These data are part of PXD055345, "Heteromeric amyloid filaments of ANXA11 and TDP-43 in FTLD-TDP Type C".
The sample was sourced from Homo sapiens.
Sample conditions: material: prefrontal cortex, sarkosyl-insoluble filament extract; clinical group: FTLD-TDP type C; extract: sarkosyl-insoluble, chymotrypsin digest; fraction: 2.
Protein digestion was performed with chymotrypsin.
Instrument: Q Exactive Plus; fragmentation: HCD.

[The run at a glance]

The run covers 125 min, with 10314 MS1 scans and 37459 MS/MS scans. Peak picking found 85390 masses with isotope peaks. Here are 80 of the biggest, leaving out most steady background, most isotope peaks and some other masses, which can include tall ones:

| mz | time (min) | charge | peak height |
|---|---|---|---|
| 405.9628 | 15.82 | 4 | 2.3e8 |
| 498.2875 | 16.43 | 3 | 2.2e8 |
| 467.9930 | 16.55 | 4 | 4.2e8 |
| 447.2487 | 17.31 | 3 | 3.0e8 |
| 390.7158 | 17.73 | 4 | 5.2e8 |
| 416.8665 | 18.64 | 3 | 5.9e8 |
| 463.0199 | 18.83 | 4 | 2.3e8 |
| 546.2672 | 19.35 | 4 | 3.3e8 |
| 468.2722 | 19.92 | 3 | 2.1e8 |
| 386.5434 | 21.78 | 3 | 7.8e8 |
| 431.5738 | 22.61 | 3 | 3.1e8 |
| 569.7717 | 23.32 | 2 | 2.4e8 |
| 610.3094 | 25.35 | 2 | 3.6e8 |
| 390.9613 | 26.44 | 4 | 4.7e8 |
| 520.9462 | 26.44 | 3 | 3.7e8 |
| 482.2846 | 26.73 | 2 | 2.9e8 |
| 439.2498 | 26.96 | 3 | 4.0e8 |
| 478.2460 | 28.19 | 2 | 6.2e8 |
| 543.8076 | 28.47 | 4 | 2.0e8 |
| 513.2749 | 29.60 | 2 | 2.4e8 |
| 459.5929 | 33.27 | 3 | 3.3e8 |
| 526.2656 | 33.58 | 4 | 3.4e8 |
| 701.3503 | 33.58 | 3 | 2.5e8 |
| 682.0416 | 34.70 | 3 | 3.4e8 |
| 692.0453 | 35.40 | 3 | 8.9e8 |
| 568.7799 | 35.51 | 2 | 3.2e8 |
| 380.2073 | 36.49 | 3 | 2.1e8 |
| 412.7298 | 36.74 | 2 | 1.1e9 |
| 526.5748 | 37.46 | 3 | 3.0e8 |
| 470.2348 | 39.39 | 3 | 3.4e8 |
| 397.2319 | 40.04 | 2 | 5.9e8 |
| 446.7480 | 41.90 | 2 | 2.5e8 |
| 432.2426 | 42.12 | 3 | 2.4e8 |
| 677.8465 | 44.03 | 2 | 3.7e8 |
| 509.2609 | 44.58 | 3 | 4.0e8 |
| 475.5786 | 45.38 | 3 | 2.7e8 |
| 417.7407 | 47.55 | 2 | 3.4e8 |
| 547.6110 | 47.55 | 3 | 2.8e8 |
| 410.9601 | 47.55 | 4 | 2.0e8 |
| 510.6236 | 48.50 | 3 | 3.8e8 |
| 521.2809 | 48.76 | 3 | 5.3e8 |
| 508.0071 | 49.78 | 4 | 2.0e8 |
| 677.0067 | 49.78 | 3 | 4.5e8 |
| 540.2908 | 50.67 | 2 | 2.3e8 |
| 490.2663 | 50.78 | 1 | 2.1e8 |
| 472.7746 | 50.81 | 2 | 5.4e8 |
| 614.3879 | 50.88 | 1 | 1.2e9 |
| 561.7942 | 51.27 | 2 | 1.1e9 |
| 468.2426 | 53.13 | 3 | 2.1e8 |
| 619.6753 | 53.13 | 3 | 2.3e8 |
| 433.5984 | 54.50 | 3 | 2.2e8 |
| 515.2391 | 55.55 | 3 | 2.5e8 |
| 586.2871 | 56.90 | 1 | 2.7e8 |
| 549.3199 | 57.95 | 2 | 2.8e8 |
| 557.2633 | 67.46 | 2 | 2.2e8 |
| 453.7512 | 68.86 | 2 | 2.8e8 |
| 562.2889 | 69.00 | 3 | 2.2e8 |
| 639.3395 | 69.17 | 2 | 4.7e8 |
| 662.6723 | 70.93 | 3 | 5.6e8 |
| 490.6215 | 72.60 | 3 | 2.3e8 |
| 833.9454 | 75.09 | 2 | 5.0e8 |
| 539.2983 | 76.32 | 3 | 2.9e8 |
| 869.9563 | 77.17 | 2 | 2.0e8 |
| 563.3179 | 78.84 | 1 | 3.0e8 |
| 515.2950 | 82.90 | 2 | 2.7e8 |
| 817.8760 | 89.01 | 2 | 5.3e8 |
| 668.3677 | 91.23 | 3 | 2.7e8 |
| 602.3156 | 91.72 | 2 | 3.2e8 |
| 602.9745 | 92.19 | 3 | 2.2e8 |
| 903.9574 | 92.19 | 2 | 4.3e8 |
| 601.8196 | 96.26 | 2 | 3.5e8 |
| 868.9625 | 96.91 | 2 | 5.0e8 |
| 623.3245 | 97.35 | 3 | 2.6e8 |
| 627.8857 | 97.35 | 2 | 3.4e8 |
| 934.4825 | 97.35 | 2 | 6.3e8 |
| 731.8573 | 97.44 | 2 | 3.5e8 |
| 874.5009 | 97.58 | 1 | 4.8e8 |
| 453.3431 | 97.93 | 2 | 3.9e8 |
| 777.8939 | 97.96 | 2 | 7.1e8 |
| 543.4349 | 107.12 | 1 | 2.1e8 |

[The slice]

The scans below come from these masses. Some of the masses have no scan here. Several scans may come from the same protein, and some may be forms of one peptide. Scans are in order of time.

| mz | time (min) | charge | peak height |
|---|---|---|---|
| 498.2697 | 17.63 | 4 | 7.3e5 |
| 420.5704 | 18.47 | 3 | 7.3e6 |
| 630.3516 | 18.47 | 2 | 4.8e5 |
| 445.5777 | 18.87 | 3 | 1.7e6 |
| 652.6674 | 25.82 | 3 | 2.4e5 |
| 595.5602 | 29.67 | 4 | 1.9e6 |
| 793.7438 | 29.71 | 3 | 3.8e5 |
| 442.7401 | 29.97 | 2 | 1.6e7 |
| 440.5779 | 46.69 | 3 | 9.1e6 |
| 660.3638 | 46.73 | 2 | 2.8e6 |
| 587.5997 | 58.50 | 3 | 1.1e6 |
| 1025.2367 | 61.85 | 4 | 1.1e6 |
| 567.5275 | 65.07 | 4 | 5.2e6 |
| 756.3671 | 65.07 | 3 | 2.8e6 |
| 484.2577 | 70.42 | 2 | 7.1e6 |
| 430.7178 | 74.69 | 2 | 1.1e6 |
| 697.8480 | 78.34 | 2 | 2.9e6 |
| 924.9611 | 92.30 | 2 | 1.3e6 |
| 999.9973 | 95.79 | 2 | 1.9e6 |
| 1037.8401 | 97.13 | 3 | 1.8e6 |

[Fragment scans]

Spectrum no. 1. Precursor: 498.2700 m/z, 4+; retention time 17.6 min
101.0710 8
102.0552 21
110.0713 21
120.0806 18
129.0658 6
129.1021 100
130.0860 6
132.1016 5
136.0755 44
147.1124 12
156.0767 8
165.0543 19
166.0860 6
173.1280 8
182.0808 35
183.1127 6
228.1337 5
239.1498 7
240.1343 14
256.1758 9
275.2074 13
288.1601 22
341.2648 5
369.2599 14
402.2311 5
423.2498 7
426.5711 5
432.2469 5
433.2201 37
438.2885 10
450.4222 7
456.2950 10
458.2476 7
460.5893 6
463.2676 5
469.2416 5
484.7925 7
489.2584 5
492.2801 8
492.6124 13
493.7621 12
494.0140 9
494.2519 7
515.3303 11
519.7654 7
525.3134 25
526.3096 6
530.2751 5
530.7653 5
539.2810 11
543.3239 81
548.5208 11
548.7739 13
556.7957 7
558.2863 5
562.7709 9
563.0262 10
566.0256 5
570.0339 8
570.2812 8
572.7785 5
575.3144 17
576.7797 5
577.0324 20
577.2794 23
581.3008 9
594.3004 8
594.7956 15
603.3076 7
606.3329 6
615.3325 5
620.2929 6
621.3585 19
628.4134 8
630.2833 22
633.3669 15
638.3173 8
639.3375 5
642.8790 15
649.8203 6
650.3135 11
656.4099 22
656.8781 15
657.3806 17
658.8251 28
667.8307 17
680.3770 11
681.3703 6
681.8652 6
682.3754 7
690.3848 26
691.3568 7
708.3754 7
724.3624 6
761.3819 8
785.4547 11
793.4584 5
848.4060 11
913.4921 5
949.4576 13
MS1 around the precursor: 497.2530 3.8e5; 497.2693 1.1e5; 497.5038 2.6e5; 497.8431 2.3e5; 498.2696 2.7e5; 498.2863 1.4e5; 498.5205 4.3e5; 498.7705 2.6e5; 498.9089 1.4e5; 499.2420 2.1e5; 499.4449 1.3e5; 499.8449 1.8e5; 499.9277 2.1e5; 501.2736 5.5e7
Candidates:
1. RVISSIEQKTSADGNEKK (99%)
Protein: 14-3-3 protein gamma (YWHAG, P61981)
What each peak is:
* 129.10 = y1-H2O
* 543.32 = b5
* 658.83 = y12-H2O(2+)
* 525.31 = b5-H2O
* 288.16 = y5(2+)
* 656.41 = b6
* 102.06 = immonium E
* 120.08 = b2-NH3(2+)
* 575.31 = y5
* 667.83 = y12(2+)
* 594.80 = y11-NH3(2+)
* 369.26 = b3
* 275.21 = y2
* 949.46 = y9
* 493.76 = prec-H2O(4+)
* 147.11 = y1
* 785.45 = b7
* 848.41 = y8
* 515.33 = a5
* 539.28 = y10(2+)
* 456.30 = b4
* 438.29 = b4-H2O
* 256.18 = b2
* 494.01 = prec-NH3(4+)
* 594.30 = y11-H2O(2+)
* 761.38 = y7
* 628.41 = a6
* 101.07 = immonium Q
* 603.31 = y11(2+)
* 708.38 = b13(2+)
* 239.15 = b2-NH3
* 724.36 = y13(2+)
* 606.33 = b11-H2O(2+)
* 130.09 = y1-NH3
* 530.28 = y10-H2O(2+)
* 530.77 = y10-NH3(2+)
* 341.26 = a3
* 558.29 = y5-NH3

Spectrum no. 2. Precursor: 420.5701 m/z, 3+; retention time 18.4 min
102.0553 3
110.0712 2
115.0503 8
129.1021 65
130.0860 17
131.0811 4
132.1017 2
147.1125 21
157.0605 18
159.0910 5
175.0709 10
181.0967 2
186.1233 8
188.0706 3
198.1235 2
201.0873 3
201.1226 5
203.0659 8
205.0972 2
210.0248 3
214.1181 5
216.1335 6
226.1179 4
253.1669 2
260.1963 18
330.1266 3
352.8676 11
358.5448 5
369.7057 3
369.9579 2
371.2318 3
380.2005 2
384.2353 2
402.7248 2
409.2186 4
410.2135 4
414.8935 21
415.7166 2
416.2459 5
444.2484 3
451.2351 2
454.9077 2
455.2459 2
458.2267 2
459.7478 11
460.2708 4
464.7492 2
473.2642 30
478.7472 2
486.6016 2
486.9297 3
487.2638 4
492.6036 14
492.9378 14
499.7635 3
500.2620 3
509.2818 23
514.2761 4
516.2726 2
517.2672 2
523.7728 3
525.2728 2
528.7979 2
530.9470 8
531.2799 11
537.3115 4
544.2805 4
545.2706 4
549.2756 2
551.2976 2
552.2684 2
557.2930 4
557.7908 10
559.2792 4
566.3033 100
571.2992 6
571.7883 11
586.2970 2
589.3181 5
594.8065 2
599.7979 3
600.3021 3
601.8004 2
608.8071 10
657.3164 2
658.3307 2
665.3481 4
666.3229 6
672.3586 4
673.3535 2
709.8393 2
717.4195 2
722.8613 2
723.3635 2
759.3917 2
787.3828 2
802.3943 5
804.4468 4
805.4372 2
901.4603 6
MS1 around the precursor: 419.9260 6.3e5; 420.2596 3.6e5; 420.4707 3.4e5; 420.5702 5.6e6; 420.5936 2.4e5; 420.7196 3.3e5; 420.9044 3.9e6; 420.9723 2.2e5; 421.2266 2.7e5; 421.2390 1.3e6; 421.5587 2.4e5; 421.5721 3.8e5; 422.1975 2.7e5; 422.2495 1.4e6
Candidates:
1. KNVVGARRSSW (99%)
Protein: 14-3-3 protein gamma (YWHAG, P61981) (or a close relative)
What each peak is:
* 566.30 = y10(2+)
* 509.28 = y9(2+)
* 414.89 = prec-NH3(3+)
* 459.75 = y8(2+)
* 557.79 = y10-NH3(2+)
* 901.46 = y8-NH3
* 159.09 = immonium W
* 802.39 = y7-NH3
* 410.21 = y7(2+)
* 557.29 = y10-H2O(2+)
* 226.12 = b2-NH3
* 673.35 = y5-H2O
* 451.24 = y8-NH3(2+)
* 205.10 = y1
* 384.24 = internal-VGAR

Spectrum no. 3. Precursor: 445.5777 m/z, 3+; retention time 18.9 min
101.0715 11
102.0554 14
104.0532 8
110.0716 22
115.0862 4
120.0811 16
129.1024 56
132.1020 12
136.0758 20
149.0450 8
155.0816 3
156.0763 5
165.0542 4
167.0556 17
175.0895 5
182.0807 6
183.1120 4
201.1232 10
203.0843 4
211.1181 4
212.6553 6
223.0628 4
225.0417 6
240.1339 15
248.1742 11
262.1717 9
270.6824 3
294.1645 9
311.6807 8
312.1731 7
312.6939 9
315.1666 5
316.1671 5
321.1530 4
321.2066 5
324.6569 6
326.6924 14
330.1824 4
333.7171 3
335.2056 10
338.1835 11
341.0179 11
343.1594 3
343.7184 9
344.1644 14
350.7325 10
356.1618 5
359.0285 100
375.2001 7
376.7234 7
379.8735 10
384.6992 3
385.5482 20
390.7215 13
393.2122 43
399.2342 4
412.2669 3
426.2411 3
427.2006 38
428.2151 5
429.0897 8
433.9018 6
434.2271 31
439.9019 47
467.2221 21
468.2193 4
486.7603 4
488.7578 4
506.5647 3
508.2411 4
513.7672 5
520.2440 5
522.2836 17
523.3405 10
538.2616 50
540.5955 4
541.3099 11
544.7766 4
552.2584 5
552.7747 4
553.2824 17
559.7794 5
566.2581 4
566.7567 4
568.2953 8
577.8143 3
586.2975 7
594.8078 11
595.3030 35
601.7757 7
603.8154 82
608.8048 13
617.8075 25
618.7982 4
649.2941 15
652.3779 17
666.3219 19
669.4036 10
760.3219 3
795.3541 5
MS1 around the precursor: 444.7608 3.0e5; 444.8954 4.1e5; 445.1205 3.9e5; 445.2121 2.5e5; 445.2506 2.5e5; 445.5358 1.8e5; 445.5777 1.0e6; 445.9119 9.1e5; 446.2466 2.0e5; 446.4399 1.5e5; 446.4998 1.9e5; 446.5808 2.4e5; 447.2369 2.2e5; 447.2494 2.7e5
Candidates:
1. KARLAEQAERY (99%)
Protein: 14-3-3 protein gamma (YWHAG, P61981)
What each peak is:
* 603.82 = y10(2+)
* 538.26 = y4
* 439.90 = prec-NH3(3+)
* 595.30 = y10-NH3(2+)
* 467.22 = y3
* 136.08 = immonium Y
* 666.32 = y5
* 652.38 = b6-NH3
* 649.29 = y5-NH3
* 102.06 = immonium E
* 326.69 = b6-NH3(2+)
* 390.72 = b7-NH3(2+)
* 338.18 = y2
* 594.81 = y10-H2O(2+)
* 101.07 = immonium Q
* 335.21 = b6(2+)
* 669.40 = b6
* 523.34 = b5-NH3
* 262.17 = b5-NH3(2+)
* 568.30 = y9(2+)
* 182.08 = y1
* 324.66 = y5-H2O(2+)
* 795.35 = y6
* 559.78 = y9-NH3(2+)
* 321.15 = y2-NH3
* 183.11 = b2-NH3
* 399.23 = b7(2+)
* 270.68 = b5(2+)
* 426.24 = b8-NH3(2+)
* 412.27 = internal-ARLA

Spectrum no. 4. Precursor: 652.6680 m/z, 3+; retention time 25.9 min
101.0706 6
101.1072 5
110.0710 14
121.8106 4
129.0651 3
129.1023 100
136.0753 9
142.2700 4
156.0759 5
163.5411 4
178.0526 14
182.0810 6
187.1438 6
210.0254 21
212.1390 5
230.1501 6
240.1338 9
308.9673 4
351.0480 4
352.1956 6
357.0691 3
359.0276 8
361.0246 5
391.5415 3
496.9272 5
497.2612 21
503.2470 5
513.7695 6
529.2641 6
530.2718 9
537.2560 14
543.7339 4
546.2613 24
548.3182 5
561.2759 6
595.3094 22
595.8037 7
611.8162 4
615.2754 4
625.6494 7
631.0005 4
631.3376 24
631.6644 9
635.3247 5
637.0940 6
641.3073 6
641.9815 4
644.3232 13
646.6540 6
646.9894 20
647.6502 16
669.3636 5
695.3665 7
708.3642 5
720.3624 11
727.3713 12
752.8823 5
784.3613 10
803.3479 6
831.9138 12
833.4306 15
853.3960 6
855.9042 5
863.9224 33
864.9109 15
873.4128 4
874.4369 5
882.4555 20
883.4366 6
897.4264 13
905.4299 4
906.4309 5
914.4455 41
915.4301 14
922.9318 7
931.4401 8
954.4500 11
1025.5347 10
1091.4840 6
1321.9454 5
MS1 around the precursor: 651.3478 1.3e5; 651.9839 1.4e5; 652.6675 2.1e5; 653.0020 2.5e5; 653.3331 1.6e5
Candidates:
1. KTSADGNEKKIEM(ox)VRAY (99%)
Protein: 14-3-3 protein gamma (YWHAG, P61981)
What each peak is:
* 914.45 = y16(2+)
* 863.92 = y15(2+)
* 646.99 = prec-NH3(3+)
* 727.37 = y12(2+)
* 720.36 = y6-CH4SO
* 1025.53 = y8
* 784.36 = y6
* 136.08 = immonium Y
* 530.27 = b10(2+)
* 931.44 = b9
* 230.15 = b2
* 646.65 = prec-H2O(3+)
* 182.08 = y1
* 803.35 = b8
* 212.14 = b2-H2O
* 503.25 = b5
* 101.11 = a1
* 905.43 = y16-H2O(2+)

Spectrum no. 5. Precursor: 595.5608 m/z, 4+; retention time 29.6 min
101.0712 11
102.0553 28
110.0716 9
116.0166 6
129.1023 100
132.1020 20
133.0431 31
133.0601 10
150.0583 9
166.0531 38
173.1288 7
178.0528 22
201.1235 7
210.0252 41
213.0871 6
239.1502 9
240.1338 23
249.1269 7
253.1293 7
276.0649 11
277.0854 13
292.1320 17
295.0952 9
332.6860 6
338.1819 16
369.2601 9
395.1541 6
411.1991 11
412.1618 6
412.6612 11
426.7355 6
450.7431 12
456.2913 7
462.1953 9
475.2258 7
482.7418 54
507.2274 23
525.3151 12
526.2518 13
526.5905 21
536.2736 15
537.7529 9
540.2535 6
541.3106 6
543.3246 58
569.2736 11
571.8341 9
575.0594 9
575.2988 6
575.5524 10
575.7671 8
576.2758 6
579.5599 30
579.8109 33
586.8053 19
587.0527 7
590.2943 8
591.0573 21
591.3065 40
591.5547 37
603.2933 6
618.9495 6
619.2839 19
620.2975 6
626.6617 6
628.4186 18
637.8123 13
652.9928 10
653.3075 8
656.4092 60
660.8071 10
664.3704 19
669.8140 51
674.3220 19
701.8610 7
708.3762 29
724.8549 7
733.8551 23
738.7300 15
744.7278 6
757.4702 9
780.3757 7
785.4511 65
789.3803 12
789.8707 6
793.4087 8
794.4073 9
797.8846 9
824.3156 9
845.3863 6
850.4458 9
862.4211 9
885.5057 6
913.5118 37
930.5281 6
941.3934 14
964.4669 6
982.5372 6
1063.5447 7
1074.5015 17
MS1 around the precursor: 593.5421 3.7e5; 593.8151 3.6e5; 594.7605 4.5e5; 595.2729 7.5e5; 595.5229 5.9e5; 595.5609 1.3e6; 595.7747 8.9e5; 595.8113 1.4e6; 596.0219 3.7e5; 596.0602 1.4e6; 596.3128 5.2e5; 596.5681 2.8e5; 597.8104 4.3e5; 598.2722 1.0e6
Against scan 1, the neutral mass is about 389.16 Da heavier. Recurring here: that scan's b3, b4, b5, b6, b7 and b13(2+). Shifted by that mass, divided by the ion's charge: that scan's y1 to 536.27 (y4 here), y2 to 664.37 (y5 here), y5 to 964.47 (y8 here), y5(2+) to 482.74 (y8(2+) here), y10(2+) to 733.86 (y13(2+) here).
Candidates:
1. RVISSIEQKTSADGNEKKIEM(ox) (99%)
Protein: 14-3-3 protein gamma (YWHAG, P61981)
What each peak is:
* 785.45 = b7
* 656.41 = b6
* 543.32 = b5
* 482.74 = y8(2+)
* 669.81 = y12(2+)
* 591.31 = prec-NH3(4+)
* 166.05 = y1
* 913.51 = b8
* 591.55 = prec-NH3(4+) iso1
* 579.81 = prec-CH4SO(4+) iso1
* 579.56 = prec-CH4SO(4+)
* 708.38 = b13(2+)
* 102.06 = immonium E
* 733.86 = y13(2+)
* 591.06 = prec-H2O(4+)
* 664.37 = y5
* 619.28 = y11(2+)
* 536.27 = y4
* 738.73 = b20(3+)
* 277.09 = y2-H2O
* 637.81 = y12-CH4SO(2+)
* 525.32 = b5-H2O
* 789.38 = y14-NH3(2+)
* 450.74 = y8-CH4SO(2+)
* 101.07 = immonium Q
* 660.81 = y12-H2O(2+)
* 571.83 = b10(2+)
* 797.88 = y14(2+)
* 369.26 = b3
* 862.42 = y15(2+)
* 239.15 = b2-NH3
* 295.10 = y2
* 793.41 = y6
* 575.77 = y10(2+)
* 173.13 = internal-IS-CO
* 724.85 = y13-H2O(2+)
* 201.12 = internal-IS
* 456.29 = b4
* 701.86 = y13-CH4SO(2+)
* 964.47 = y8
* 540.25 = y9(2+)
* 332.69 = y5(2+)

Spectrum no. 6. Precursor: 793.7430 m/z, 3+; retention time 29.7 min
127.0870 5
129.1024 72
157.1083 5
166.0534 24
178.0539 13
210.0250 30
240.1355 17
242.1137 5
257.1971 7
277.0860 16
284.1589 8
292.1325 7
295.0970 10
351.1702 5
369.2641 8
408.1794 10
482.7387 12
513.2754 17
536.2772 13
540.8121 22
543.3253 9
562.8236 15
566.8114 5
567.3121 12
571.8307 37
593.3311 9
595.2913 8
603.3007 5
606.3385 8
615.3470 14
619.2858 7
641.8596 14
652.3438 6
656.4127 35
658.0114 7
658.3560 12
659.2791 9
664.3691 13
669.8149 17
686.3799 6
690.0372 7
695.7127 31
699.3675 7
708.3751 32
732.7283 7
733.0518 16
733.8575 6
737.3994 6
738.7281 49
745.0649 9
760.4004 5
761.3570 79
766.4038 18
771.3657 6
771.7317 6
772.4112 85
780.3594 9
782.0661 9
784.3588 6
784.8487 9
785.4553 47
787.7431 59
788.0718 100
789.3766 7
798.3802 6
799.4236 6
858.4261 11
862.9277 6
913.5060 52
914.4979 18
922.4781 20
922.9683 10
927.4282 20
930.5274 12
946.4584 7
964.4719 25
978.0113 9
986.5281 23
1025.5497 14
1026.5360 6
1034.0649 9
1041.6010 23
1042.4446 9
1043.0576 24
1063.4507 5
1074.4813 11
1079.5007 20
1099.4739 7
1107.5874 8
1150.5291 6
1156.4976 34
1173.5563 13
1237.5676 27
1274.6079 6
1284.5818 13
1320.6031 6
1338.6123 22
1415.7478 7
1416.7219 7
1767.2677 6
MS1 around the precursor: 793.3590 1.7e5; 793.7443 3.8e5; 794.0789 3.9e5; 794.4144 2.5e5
Same neutral mass as scan 5, in a different charge state and at about the same time. Shared peaks include that scan's y2, y4, y5, y8, y8(2+), y11(2+), y12(2+) and y13(2+).
Candidates:
1. RVISSIEQKTSADGNEKKIEM(ox) (99%)
Protein: 14-3-3 protein gamma (YWHAG, P61981)
What each peak is:
* 788.07 = prec-NH3(3+)
* 772.41 = prec-CH4SO(3+)
* 787.74 = prec-H2O(3+)
* 913.51 = b8
* 785.46 = b7
* 571.83 = b10(2+)
* 656.41 = b6
* 708.38 = b13(2+)
* 1237.57 = y11
* 964.47 = y8
* 166.05 = y1
* 1043.06 = b19(2+)
* 1041.60 = b9
* 986.53 = b18(2+)
* 1338.61 = y12
* 922.48 = b17(2+)
* 1079.50 = y9
* 669.81 = y12(2+)
* 277.09 = y2-H2O
* 562.82 = b10-H2O(2+)
* 615.35 = b11(2+)
* 641.86 = b12-H2O(2+)
* 536.28 = y4
* 664.37 = y5
* 482.74 = y8(2+)
* 858.43 = b16(2+)
* 408.18 = y3
* 295.10 = y2
* 978.01 = b18-NH3(2+)
* 1034.06 = b19-H2O(2+)
* 543.33 = b5
* 1107.59 = b20(2+)
* 606.34 = b11-H2O(2+)
* 369.26 = b3
* 619.29 = y11(2+)
* 699.37 = b13-H2O(2+)
* 946.46 = y8-H2O
* 257.20 = internal-KK
* 789.38 = y14-NH3(2+)
* 1415.75 = b13
* 1320.60 = y12-H2O
* 1150.53 = y10
* 733.86 = y13(2+)

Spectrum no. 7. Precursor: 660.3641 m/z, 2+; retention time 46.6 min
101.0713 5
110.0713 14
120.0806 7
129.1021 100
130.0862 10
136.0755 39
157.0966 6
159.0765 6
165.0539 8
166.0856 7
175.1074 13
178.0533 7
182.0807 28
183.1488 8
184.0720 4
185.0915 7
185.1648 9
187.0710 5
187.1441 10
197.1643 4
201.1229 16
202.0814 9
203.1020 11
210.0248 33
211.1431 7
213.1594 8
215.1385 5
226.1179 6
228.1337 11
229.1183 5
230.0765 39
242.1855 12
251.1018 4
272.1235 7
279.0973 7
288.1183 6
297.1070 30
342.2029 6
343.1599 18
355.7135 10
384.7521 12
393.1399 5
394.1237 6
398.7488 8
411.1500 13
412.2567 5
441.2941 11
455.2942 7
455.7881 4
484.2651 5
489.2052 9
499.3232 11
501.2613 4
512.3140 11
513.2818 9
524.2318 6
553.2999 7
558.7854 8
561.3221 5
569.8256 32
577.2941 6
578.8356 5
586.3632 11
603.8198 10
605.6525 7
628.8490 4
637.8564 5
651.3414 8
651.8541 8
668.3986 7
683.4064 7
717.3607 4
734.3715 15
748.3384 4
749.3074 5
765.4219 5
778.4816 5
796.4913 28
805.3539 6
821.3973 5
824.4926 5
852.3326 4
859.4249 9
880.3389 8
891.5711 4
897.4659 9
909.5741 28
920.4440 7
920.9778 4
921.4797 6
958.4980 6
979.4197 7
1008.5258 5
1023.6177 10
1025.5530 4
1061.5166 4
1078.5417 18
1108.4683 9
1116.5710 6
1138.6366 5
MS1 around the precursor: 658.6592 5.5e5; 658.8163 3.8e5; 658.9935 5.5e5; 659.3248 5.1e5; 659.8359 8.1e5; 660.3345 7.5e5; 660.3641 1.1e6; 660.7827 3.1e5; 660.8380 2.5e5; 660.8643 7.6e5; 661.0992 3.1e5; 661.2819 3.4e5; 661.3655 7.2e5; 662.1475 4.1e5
Candidates:
1. IKKESPLLNDY (99%)
Protein: Retrotransposon Gag-like protein 8C (RTL8C, A6ZKI3)
What each peak is:
* 136.08 = immonium Y
* 569.83 = b10(2+)
* 297.11 = y2
* 182.08 = y1
* 796.49 = b7
* 909.57 = b8
* 343.16 = internal-LND
* 1078.54 = y9
* 734.37 = y6
* 411.15 = y3
* 242.19 = b2
* 499.32 = b4
* 512.31 = b9(2+)
* 1023.62 = b9
* 603.82 = y10(2+)
* 651.85 = prec-NH3(2+)
* 398.75 = b7(2+)
* 279.10 = y2-H2O
* 553.30 = internal-PLLND
* 683.41 = b6
* 455.29 = b8(2+)
* 394.12 = y3-NH3
* 524.23 = y4
* 342.20 = b6(2+)
* 1138.64 = b10
* 778.48 = b7-H2O
* 821.40 = y7
* 393.14 = y3-H2O
* 891.57 = b8-H2O
* 1061.52 = y9-NH3
Likely also present: TTSAVKELHGEF, 2+, precursor 659.83. Ions: y1 166.09, b2 203.10, y4 489.21, y7 859.42, y8 958.50, y10 1116.57

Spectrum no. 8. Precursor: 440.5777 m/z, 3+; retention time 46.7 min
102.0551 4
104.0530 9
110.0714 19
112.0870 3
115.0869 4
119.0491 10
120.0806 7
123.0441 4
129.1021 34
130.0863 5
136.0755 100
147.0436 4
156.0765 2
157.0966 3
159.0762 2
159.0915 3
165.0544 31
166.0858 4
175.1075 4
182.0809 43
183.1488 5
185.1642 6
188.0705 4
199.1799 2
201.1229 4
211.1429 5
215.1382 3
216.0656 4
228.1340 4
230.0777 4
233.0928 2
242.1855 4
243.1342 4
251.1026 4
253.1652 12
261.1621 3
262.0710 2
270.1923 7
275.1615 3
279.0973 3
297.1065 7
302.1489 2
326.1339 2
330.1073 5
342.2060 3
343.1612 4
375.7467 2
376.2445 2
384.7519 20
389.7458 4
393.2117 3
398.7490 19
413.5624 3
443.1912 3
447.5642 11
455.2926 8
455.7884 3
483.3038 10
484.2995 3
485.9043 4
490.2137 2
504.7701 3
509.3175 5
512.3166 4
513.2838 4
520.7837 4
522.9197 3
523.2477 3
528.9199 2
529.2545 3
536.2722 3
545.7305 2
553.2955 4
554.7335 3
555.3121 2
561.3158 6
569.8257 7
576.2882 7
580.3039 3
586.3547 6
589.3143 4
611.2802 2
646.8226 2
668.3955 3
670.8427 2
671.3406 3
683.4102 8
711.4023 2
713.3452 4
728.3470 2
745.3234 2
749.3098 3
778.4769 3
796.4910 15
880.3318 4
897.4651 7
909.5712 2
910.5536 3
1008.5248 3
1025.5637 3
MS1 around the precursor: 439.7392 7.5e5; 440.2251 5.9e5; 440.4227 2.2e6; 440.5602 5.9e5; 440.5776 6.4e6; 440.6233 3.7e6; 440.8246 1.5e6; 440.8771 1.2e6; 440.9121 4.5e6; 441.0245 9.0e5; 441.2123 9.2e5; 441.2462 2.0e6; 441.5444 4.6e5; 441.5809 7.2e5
Same neutral mass as scan 7, in a different charge state and at about the same time. The peaks in common include that scan's b7, b7(2+), b8, b8(2+), b9(2+), b10(2+), y1 and y2.
Candidates:
1. IKKESPLLNDY (99%)
Protein: Retrotransposon Gag-like protein 8C (RTL8C, A6ZKI3)
What each peak is:
* 136.08 = immonium Y
* 182.08 = y1
* 398.75 = b7(2+)
* 796.49 = b7
* 455.29 = b8(2+)
* 683.41 = b6
* 569.83 = b10(2+)
* 297.11 = y2
* 586.35 = b5
* 561.32 = b10-NH3(2+)
* 512.32 = b9(2+)
* 102.06 = immonium E
* 343.16 = internal-LND
* 389.75 = b7-H2O(2+)
* 553.30 = internal-PLLND
* 242.19 = b2
* 342.21 = b6(2+)
* 279.10 = y2-H2O
* 778.48 = b7-H2O
* 909.57 = b8

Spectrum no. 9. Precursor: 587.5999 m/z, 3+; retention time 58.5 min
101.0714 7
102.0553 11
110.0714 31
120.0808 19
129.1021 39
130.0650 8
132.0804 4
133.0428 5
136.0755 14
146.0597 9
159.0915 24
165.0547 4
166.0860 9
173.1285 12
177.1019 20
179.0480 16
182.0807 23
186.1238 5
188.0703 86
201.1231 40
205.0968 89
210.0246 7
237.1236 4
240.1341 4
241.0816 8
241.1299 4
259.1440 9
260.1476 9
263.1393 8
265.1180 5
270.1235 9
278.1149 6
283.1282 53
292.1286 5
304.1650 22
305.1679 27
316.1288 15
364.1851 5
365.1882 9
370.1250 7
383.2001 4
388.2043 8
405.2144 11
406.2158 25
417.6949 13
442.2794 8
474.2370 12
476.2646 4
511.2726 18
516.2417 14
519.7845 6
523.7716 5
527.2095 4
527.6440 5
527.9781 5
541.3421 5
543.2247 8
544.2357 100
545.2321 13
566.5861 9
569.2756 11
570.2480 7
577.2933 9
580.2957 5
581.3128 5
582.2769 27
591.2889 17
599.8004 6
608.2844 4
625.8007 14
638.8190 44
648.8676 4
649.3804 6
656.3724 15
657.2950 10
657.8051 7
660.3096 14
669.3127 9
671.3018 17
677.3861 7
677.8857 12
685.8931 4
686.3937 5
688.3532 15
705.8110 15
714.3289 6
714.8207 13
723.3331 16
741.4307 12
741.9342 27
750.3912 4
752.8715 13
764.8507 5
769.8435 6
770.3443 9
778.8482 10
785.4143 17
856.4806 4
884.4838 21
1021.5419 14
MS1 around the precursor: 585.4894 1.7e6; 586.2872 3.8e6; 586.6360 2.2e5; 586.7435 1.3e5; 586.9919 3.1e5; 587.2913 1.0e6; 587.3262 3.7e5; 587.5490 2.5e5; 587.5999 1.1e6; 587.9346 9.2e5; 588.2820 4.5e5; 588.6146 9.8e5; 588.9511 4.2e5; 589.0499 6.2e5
Candidates:
1. TRIAVDEVHC(cam)C(cam)SQW (99%)
Protein: ATP-dependent DNA helicase Q1 (RECQL, P46063)
What each peak is:
* 205.10 = y1
* 110.07 = immonium H
* 159.09 = immonium W
* 884.48 = b8
* 511.27 = b9(2+)
* 591.29 = b10(2+)
* 671.30 = b11(2+)
* 785.41 = b7
* 705.81 = b12-H2O(2+)
* 656.37 = b6
* 316.13 = y2-NH3
* 1021.54 = b9
* 714.82 = b12(2+)
* 102.06 = immonium E
* 778.85 = b13(2+)
* 770.34 = b13-NH3(2+)
* 442.28 = b4
* 101.07 = immonium Q
* 769.84 = b13-H2O(2+)
* 133.04 = immonium C(cam)
* 541.34 = b5
* 186.12 = b3(2+)
* 241.13 = b2-NH3

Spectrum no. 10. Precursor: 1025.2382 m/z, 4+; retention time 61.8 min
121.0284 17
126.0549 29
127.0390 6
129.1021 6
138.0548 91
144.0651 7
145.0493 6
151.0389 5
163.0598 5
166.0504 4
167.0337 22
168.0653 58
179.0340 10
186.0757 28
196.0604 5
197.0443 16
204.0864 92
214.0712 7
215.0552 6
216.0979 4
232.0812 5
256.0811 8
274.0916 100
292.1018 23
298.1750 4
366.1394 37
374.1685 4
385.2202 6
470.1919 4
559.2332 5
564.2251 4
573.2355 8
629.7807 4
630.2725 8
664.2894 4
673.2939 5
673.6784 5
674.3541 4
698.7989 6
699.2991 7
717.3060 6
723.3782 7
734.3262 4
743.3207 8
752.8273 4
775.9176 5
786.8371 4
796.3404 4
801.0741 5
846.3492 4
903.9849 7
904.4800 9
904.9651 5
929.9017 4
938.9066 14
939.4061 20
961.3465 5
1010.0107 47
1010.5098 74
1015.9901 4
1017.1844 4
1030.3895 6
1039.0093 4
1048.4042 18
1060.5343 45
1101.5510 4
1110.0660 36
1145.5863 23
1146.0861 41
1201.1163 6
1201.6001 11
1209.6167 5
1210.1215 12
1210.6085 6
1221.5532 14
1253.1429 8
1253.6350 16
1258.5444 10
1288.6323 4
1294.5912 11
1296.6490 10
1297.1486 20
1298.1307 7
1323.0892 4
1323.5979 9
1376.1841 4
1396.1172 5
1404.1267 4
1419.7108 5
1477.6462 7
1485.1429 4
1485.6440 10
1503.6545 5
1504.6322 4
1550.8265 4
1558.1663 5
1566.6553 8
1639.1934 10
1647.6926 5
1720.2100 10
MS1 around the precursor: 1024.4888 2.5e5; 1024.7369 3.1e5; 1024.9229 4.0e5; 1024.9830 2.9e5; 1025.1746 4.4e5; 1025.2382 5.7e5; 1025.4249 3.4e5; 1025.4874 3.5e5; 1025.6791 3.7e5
Candidates: none found

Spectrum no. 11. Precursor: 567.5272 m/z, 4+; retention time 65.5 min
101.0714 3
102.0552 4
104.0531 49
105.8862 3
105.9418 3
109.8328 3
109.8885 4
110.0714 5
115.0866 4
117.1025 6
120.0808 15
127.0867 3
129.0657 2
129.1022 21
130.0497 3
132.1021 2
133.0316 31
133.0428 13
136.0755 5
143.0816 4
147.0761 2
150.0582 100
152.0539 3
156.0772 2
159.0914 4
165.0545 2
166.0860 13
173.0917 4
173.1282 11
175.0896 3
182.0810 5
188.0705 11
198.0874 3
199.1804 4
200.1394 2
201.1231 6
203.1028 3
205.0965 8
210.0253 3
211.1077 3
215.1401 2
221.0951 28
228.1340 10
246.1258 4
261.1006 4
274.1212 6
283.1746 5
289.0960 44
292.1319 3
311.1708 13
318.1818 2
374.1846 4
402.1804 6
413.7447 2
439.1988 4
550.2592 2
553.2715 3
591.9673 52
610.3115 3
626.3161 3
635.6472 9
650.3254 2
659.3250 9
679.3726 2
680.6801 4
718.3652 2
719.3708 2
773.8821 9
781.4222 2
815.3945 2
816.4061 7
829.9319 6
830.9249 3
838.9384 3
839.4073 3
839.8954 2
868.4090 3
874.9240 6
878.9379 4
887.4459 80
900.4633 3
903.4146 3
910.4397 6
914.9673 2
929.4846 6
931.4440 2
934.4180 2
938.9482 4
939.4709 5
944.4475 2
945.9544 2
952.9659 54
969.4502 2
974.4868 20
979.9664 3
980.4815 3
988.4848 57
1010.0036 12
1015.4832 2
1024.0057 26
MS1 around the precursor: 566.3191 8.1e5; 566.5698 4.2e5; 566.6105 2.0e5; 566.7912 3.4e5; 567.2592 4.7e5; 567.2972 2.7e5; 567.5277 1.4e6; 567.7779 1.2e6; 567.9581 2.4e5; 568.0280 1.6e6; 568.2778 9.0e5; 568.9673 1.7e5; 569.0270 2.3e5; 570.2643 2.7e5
Candidates:
1. VQKARLAEQAERYDDMAAAM (90%)
Protein: 14-3-3 protein gamma (YWHAG, P61981)
What each peak is:
* 150.06 = y1
* 887.45 = b15(2+)
* 988.48 = b17(2+)
* 952.97 = b16(2+)
* 591.97 = b15(3+)
* 104.05 = immonium M
* 221.10 = y2
* 1024.01 = b18(2+)
* 228.13 = b2
* 659.33 = b17(3+)
* 635.65 = b16(3+)
* 829.93 = b14(2+)
* 274.12 = y3-H2O
* 136.08 = immonium Y
* 102.06 = immonium E
* 115.09 = internal-AA-CO
* 878.94 = b15-NH3(2+)
* 143.08 = internal-AA
* 211.11 = b2-NH3
* 101.07 = immonium Q
* 292.13 = y3
* 979.97 = b17-NH3(2+)
* 200.14 = a2
* 944.45 = b16-NH3(2+)
* 1015.48 = b18-NH3(2+)

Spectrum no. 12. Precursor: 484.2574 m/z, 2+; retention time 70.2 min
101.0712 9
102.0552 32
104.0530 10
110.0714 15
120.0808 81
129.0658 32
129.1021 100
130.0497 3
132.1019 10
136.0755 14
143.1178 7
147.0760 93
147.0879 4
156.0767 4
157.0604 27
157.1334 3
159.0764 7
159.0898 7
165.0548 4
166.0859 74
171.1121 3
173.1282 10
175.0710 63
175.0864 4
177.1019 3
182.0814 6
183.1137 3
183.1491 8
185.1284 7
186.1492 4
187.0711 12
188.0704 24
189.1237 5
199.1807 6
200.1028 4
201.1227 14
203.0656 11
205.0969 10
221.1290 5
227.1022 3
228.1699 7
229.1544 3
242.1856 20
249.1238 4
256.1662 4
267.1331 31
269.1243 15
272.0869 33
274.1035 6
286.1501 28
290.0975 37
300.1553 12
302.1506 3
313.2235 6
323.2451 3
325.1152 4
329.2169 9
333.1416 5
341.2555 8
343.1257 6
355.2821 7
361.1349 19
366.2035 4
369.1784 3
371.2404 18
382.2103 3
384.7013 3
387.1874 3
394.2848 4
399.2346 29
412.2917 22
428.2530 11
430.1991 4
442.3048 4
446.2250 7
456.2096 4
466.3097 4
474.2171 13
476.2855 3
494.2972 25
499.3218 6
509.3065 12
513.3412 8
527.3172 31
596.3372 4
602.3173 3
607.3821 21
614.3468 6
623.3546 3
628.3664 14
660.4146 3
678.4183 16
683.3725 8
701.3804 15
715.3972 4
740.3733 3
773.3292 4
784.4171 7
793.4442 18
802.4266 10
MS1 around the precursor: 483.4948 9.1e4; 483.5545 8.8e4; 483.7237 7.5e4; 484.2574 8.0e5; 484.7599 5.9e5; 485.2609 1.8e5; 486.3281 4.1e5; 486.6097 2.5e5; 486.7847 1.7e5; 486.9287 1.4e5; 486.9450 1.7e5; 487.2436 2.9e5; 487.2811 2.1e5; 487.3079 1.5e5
Candidates:
1. SSDALKVTF (99%)
Protein: Retrotransposon Gag-like protein 8C (RTL8C, A6ZKI3)
What each peak is:
* 147.08 = a2
* 120.08 = immonium F
* 166.09 = y1
* 175.07 = b2
* 290.10 = b3
* 272.09 = b3-H2O
* 267.13 = y2
* 157.06 = b2-H2O
* 494.30 = y4
* 412.29 = internal-ALKV
* 607.38 = y5
* 242.19 = internal-LK
* 361.13 = b4
* 793.44 = y7
* 678.42 = y6
* 701.38 = b7
* 201.12 = internal-VT
* 474.22 = b5
* 187.07 = internal-DA
* 300.16 = internal-DAL
* 203.07 = internal-SD
* 428.25 = internal-DALK
* 173.13 = internal-VT-CO
* 802.43 = b8
* 329.22 = internal-KVT
* 341.26 = internal-LKV
* 683.37 = b7-H2O
* 228.17 = internal-KV
* 185.13 = internal-AL
* 446.23 = a5
* 784.42 = b8-H2O
* 159.08 = internal-DA-CO
* 274.10 = internal-SDA
* 343.13 = b4-H2O
* 313.22 = internal-ALK
* 333.14 = a4
* 249.12 = y2-H2O
* 456.21 = b5-H2O
* 366.20 = y3
* 442.30 = internal-LKVT
* 387.19 = internal-SDAL
* 157.13 = internal-AL-CO
* 602.32 = b6
* 183.11 = internal-VT-H2O
* 476.29 = y4-H2O

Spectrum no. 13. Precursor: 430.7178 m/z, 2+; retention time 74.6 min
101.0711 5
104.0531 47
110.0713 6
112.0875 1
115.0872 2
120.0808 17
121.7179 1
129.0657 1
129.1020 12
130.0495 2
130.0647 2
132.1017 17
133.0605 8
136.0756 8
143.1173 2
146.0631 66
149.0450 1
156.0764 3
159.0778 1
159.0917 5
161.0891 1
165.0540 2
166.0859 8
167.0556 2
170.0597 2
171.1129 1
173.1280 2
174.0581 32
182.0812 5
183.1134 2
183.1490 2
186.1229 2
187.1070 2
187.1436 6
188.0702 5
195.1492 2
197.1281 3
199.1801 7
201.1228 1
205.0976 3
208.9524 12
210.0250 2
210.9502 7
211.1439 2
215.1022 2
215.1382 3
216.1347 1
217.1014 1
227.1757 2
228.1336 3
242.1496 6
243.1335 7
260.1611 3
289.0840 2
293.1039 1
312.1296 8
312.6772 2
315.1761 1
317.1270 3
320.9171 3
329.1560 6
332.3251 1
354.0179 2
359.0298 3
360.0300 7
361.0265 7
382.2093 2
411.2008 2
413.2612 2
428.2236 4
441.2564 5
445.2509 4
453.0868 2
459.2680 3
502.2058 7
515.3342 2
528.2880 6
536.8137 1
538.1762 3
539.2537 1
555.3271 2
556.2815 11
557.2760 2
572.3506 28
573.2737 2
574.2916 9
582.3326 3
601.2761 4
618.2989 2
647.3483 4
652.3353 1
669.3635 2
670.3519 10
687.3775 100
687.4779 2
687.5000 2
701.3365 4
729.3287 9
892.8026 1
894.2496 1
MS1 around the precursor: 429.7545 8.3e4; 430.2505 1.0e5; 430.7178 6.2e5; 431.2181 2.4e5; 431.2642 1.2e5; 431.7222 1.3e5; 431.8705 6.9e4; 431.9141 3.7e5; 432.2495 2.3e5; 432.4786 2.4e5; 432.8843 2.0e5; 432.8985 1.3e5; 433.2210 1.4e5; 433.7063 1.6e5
Candidates:
1. (ac)-MDGRVQL (99%)
Protein: Retrotransposon Gag-like protein 8C (RTL8C, A6ZKI3) (or a close relative)
What each peak is:
* 687.38 = y6
* 146.06 = a1
* 104.05 = immonium M
* 174.06 = b1
* 572.35 = y5
* 132.10 = y1
* 670.35 = y6-NH3
* 729.33 = b6
* 243.13 = y2-NH3
* 502.21 = b4
* 329.16 = internal-DGR
* 242.15 = y2-H2O
* 441.26 = internal-GRVQ
* 101.07 = immonium Q
* 428.22 = internal-DGRV
* 601.28 = b5
* 701.34 = a6
* 228.13 = internal-VQ
* 260.16 = y2
* 515.33 = y4
* 555.33 = y5-NH3
* 669.36 = y6-H2O
* 289.08 = b2
* 112.09 = immonium R-NH3

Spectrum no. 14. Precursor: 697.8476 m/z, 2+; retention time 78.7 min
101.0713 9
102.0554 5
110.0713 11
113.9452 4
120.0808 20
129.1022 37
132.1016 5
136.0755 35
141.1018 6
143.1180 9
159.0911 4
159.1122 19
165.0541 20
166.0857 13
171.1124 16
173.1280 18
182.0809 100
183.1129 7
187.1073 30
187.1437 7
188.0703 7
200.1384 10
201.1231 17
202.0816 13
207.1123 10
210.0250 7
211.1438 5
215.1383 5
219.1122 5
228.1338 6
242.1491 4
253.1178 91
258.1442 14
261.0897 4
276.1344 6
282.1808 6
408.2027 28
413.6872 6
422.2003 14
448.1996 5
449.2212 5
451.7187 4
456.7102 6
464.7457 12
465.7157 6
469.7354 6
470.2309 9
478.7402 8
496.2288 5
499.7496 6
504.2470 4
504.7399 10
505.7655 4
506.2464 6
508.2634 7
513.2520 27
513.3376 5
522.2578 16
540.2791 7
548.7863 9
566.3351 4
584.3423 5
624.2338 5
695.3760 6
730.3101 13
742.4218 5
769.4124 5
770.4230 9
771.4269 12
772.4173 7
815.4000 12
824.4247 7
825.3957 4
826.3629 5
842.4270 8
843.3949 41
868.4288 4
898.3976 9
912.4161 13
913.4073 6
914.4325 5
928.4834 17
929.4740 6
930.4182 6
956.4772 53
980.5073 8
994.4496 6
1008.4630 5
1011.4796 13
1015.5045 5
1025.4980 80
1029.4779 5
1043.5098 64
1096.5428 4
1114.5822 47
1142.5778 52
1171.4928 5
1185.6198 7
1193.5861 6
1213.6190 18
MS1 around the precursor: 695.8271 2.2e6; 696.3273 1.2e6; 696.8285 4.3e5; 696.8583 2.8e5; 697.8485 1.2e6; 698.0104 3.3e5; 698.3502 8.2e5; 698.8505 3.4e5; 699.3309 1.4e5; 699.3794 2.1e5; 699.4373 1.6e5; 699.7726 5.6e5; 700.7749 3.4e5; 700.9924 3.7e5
Candidates:
1. SNEERNLLSVAY (99%)
Protein: 14-3-3 protein gamma (YWHAG, P61981) (or a close relative)
What each peak is:
* 182.08 = y1
* 253.12 = y2
* 1025.50 = b9-H2O
* 1043.51 = b9
* 956.48 = b8
* 1142.58 = b10
* 1114.58 = a10
* 843.39 = b7
* 136.08 = immonium Y
* 187.11 = internal-SV
* 513.25 = b9-H2O(2+)
* 159.11 = internal-SV-CO
* 1213.62 = b11
* 173.13 = internal-LS-CO
* 928.48 = a8
* 201.12 = internal-LS
* 171.11 = internal-VA
* 522.26 = b9(2+)
* 258.14 = internal-SVA
* 422.20 = b7(2+)
* 202.08 = b2
* 730.31 = b6
* 815.40 = a7
* 200.14 = internal-NL-CO
* 470.23 = b8-NH3(2+)
* 143.12 = internal-VA-CO
* 478.74 = b8(2+)
* 1185.62 = a11
* 183.11 = internal-LS-H2O
* 469.74 = b8-H2O(2+)
* 413.69 = b7-NH3(2+)
* 228.13 = internal-NL
* 826.36 = b7-NH3
* 102.06 = immonium E

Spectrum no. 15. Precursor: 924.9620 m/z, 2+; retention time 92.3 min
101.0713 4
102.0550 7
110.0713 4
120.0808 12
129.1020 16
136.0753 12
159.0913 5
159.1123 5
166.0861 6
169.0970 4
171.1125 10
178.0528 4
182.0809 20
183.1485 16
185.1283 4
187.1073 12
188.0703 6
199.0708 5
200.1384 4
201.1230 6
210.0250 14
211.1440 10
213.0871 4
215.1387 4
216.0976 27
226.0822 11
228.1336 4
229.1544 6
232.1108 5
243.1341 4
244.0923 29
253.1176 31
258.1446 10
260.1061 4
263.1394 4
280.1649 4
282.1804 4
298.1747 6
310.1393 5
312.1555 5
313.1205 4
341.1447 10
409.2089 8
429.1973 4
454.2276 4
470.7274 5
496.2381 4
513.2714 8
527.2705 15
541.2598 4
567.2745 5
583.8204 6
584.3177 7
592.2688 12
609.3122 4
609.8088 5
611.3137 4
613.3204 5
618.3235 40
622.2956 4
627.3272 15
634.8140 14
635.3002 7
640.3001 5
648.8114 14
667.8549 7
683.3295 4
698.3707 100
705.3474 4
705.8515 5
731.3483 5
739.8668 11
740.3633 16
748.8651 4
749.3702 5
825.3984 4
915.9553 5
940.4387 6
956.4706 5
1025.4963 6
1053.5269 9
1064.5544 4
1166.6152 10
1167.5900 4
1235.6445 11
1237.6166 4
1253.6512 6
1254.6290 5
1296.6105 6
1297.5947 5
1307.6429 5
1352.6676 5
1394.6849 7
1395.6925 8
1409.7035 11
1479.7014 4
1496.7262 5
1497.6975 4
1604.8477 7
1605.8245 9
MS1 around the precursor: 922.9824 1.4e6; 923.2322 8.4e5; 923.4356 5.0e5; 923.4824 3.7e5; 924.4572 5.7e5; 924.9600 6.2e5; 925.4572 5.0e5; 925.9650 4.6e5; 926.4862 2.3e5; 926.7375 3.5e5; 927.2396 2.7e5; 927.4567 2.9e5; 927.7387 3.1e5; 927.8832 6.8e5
Candidates:
1. NEPLSNEERNLLSVAY as its M+1 isotope (98%)
Protein: 14-3-3 protein gamma (YWHAG, P61981)
What each peak is:
* 253.12 = y2
* 244.09 = b2
* 216.10 = a2
* 182.08 = y1
* 740.36 = b13-NH3(2+)
* 648.81 = b11(2+)
* 136.08 = immonium Y
* 592.27 = b10(2+)
* 1409.70 = b12
* 226.08 = b2-H2O
* 739.87 = b13-H2O(2+)
* 341.14 = b3
* 258.14 = internal-SVA
* 1395.69 = y12 iso1
* 102.06 = immonium E
* 1394.68 = y12
* 1296.61 = b11
* 298.17 = internal-PLS
* 749.37 = b13(2+) iso1
* 1307.64 = y11
* 705.85 = b12(2+) iso1
* 1496.73 = b13
* 640.30 = b11-NH3(2+)
* 541.26 = b5
* 705.35 = b12(2+)
* 748.87 = b13(2+)
* 280.16 = internal-PLS-H2O
* 1479.70 = b13-NH3
* 825.40 = b15-NH3(2+)
* 454.23 = b4

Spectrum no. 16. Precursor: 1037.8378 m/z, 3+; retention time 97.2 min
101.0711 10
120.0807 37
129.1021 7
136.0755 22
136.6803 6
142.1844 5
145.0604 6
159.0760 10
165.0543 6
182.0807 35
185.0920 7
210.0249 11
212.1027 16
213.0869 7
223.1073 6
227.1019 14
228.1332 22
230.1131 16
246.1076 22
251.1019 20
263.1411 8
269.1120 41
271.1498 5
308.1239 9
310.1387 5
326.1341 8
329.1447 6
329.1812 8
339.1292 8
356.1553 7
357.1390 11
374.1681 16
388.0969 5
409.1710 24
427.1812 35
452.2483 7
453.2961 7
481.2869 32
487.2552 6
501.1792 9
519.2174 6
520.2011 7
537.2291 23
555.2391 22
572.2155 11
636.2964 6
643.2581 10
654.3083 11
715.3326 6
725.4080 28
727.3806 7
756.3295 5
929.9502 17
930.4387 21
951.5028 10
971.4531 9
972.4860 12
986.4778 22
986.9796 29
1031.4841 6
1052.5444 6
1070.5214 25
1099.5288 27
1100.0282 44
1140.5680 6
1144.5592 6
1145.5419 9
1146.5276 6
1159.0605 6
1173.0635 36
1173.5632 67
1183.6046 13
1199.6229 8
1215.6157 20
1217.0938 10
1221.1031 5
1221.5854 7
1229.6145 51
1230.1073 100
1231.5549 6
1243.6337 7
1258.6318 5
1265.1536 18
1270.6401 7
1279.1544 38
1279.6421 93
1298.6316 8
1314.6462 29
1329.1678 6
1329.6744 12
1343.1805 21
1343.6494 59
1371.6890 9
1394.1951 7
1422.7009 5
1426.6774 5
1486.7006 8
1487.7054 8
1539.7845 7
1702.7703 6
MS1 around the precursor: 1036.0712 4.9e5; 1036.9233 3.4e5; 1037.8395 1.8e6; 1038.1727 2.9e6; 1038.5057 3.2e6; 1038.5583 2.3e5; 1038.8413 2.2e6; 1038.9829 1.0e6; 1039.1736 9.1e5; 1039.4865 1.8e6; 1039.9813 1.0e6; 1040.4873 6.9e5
Candidates:
1. RNPIPFPETFDGDTDRLPEFIVQTGSY (99%)
Protein: Retrotransposon Gag-like protein 8C (RTL8C, A6ZKI3)
What each peak is:
* 1230.11 = b21(2+) iso1
* 1173.56 = b20(2+) iso1
* 1229.61 = b21(2+)
* 1100.03 = b19(2+) iso1
* 269.11 = y2
* 1279.15 = b22(2+)
* 120.08 = immonium F
* 1173.06 = b20(2+)
* 182.08 = y1
* 427.18 = y4
* 481.29 = b4
* 1314.65 = b11
* 986.98 = b17(2+) iso1
* 725.41 = b6
* 1099.53 = b19(2+)
* 409.17 = y4-H2O
* 537.23 = y5-H2O
* 136.08 = immonium Y
* 986.48 = b17(2+)
* 228.13 = internal-VQ
* 555.24 = y5
* 246.11 = internal-TGS
* 1343.18 = b23(2+)
* 251.10 = y2-H2O
* 929.95 = b16(2+)
* 230.11 = internal-QT
* 212.10 = internal-NP
* 374.17 = internal-FPE
* 227.10 = internal-PE
* 654.31 = y6
* 159.08 = internal-TG
* 101.07 = immonium Q
* 951.50 = b8
* 308.12 = y3-H2O
* 1371.69 = b12
* 1145.54 = y20(2+)
* 329.18 = internal-VQT
* 1487.71 = b13 iso1
* 1486.70 = b13
* 1199.62 = b10
* 326.13 = y3
* 453.30 = a4
* 1270.64 = b22-NH3(2+)
* 1052.54 = b9
* 636.30 = y6-H2O
* 145.06 = internal-GS
* 1140.57 = y10
* 1702.77 = b15
* 487.26 = internal-LPEF
* 1221.10 = b21-NH3(2+)
* 271.15 = b2

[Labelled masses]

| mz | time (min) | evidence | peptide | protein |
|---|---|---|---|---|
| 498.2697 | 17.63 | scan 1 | RVISSIEQKTSADGNEKK | YWHAG |
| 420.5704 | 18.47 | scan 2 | KNVVGARRSSW | YWHAG (or a close relative) |
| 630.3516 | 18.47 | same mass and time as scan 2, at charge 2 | KNVVGARRSSW | YWHAG (or a close relative) |
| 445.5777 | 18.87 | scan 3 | KARLAEQAERY | YWHAG |
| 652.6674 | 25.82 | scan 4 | KTSADGNEKKIEM(ox)VRAY | YWHAG |
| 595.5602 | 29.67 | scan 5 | RVISSIEQKTSADGNEKKIEM(ox) | YWHAG |
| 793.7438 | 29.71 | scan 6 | RVISSIEQKTSADGNEKKIEM(ox) | YWHAG |
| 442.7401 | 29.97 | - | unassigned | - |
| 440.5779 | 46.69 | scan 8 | IKKESPLLNDY | RTL8C |
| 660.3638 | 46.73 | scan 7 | IKKESPLLNDY | RTL8C |
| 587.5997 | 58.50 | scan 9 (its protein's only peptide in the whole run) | TRIAVDEVHC(cam)C(cam)SQW | RECQL (rests on one peptide) |
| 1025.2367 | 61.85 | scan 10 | unassigned | - |
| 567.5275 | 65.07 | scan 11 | VQKARLAEQAERYDDMAAAM | YWHAG |
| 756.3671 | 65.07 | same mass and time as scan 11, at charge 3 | VQKARLAEQAERYDDMAAAM | YWHAG |
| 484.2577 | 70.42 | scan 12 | SSDALKVTF | RTL8C |
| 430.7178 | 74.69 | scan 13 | (ac)-MDGRVQL | RTL8C (or a close relative) |
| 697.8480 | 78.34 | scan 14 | SNEERNLLSVAY | YWHAG (or a close relative) |
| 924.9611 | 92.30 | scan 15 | NEPLSNEERNLLSVAY as its M+1 isotope | YWHAG |
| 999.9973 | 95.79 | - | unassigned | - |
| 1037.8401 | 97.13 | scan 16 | RNPIPFPETFDGDTDRLPEFIVQTGSY | RTL8C |

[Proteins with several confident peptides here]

- Scans 1, 2, 3, 4, 5, 6, 11, 14 and 15: 8 peptides of 14-3-3 protein gamma (YWHAG, P61981). These scans cover residues 8-27 and 34-85 of its 247 residues. 2 of the peptides could also come from a close relative.
- Scans 7, 8, 12, 13 and 16: 4 peptides of Retrotransposon Gag-like protein 8C (RTL8C, A6ZKI3). These scans cover residues 1-7, 24-50, 59-67 and 84-94 of its 113 residues. 1 of the peptides could also come from a close relative.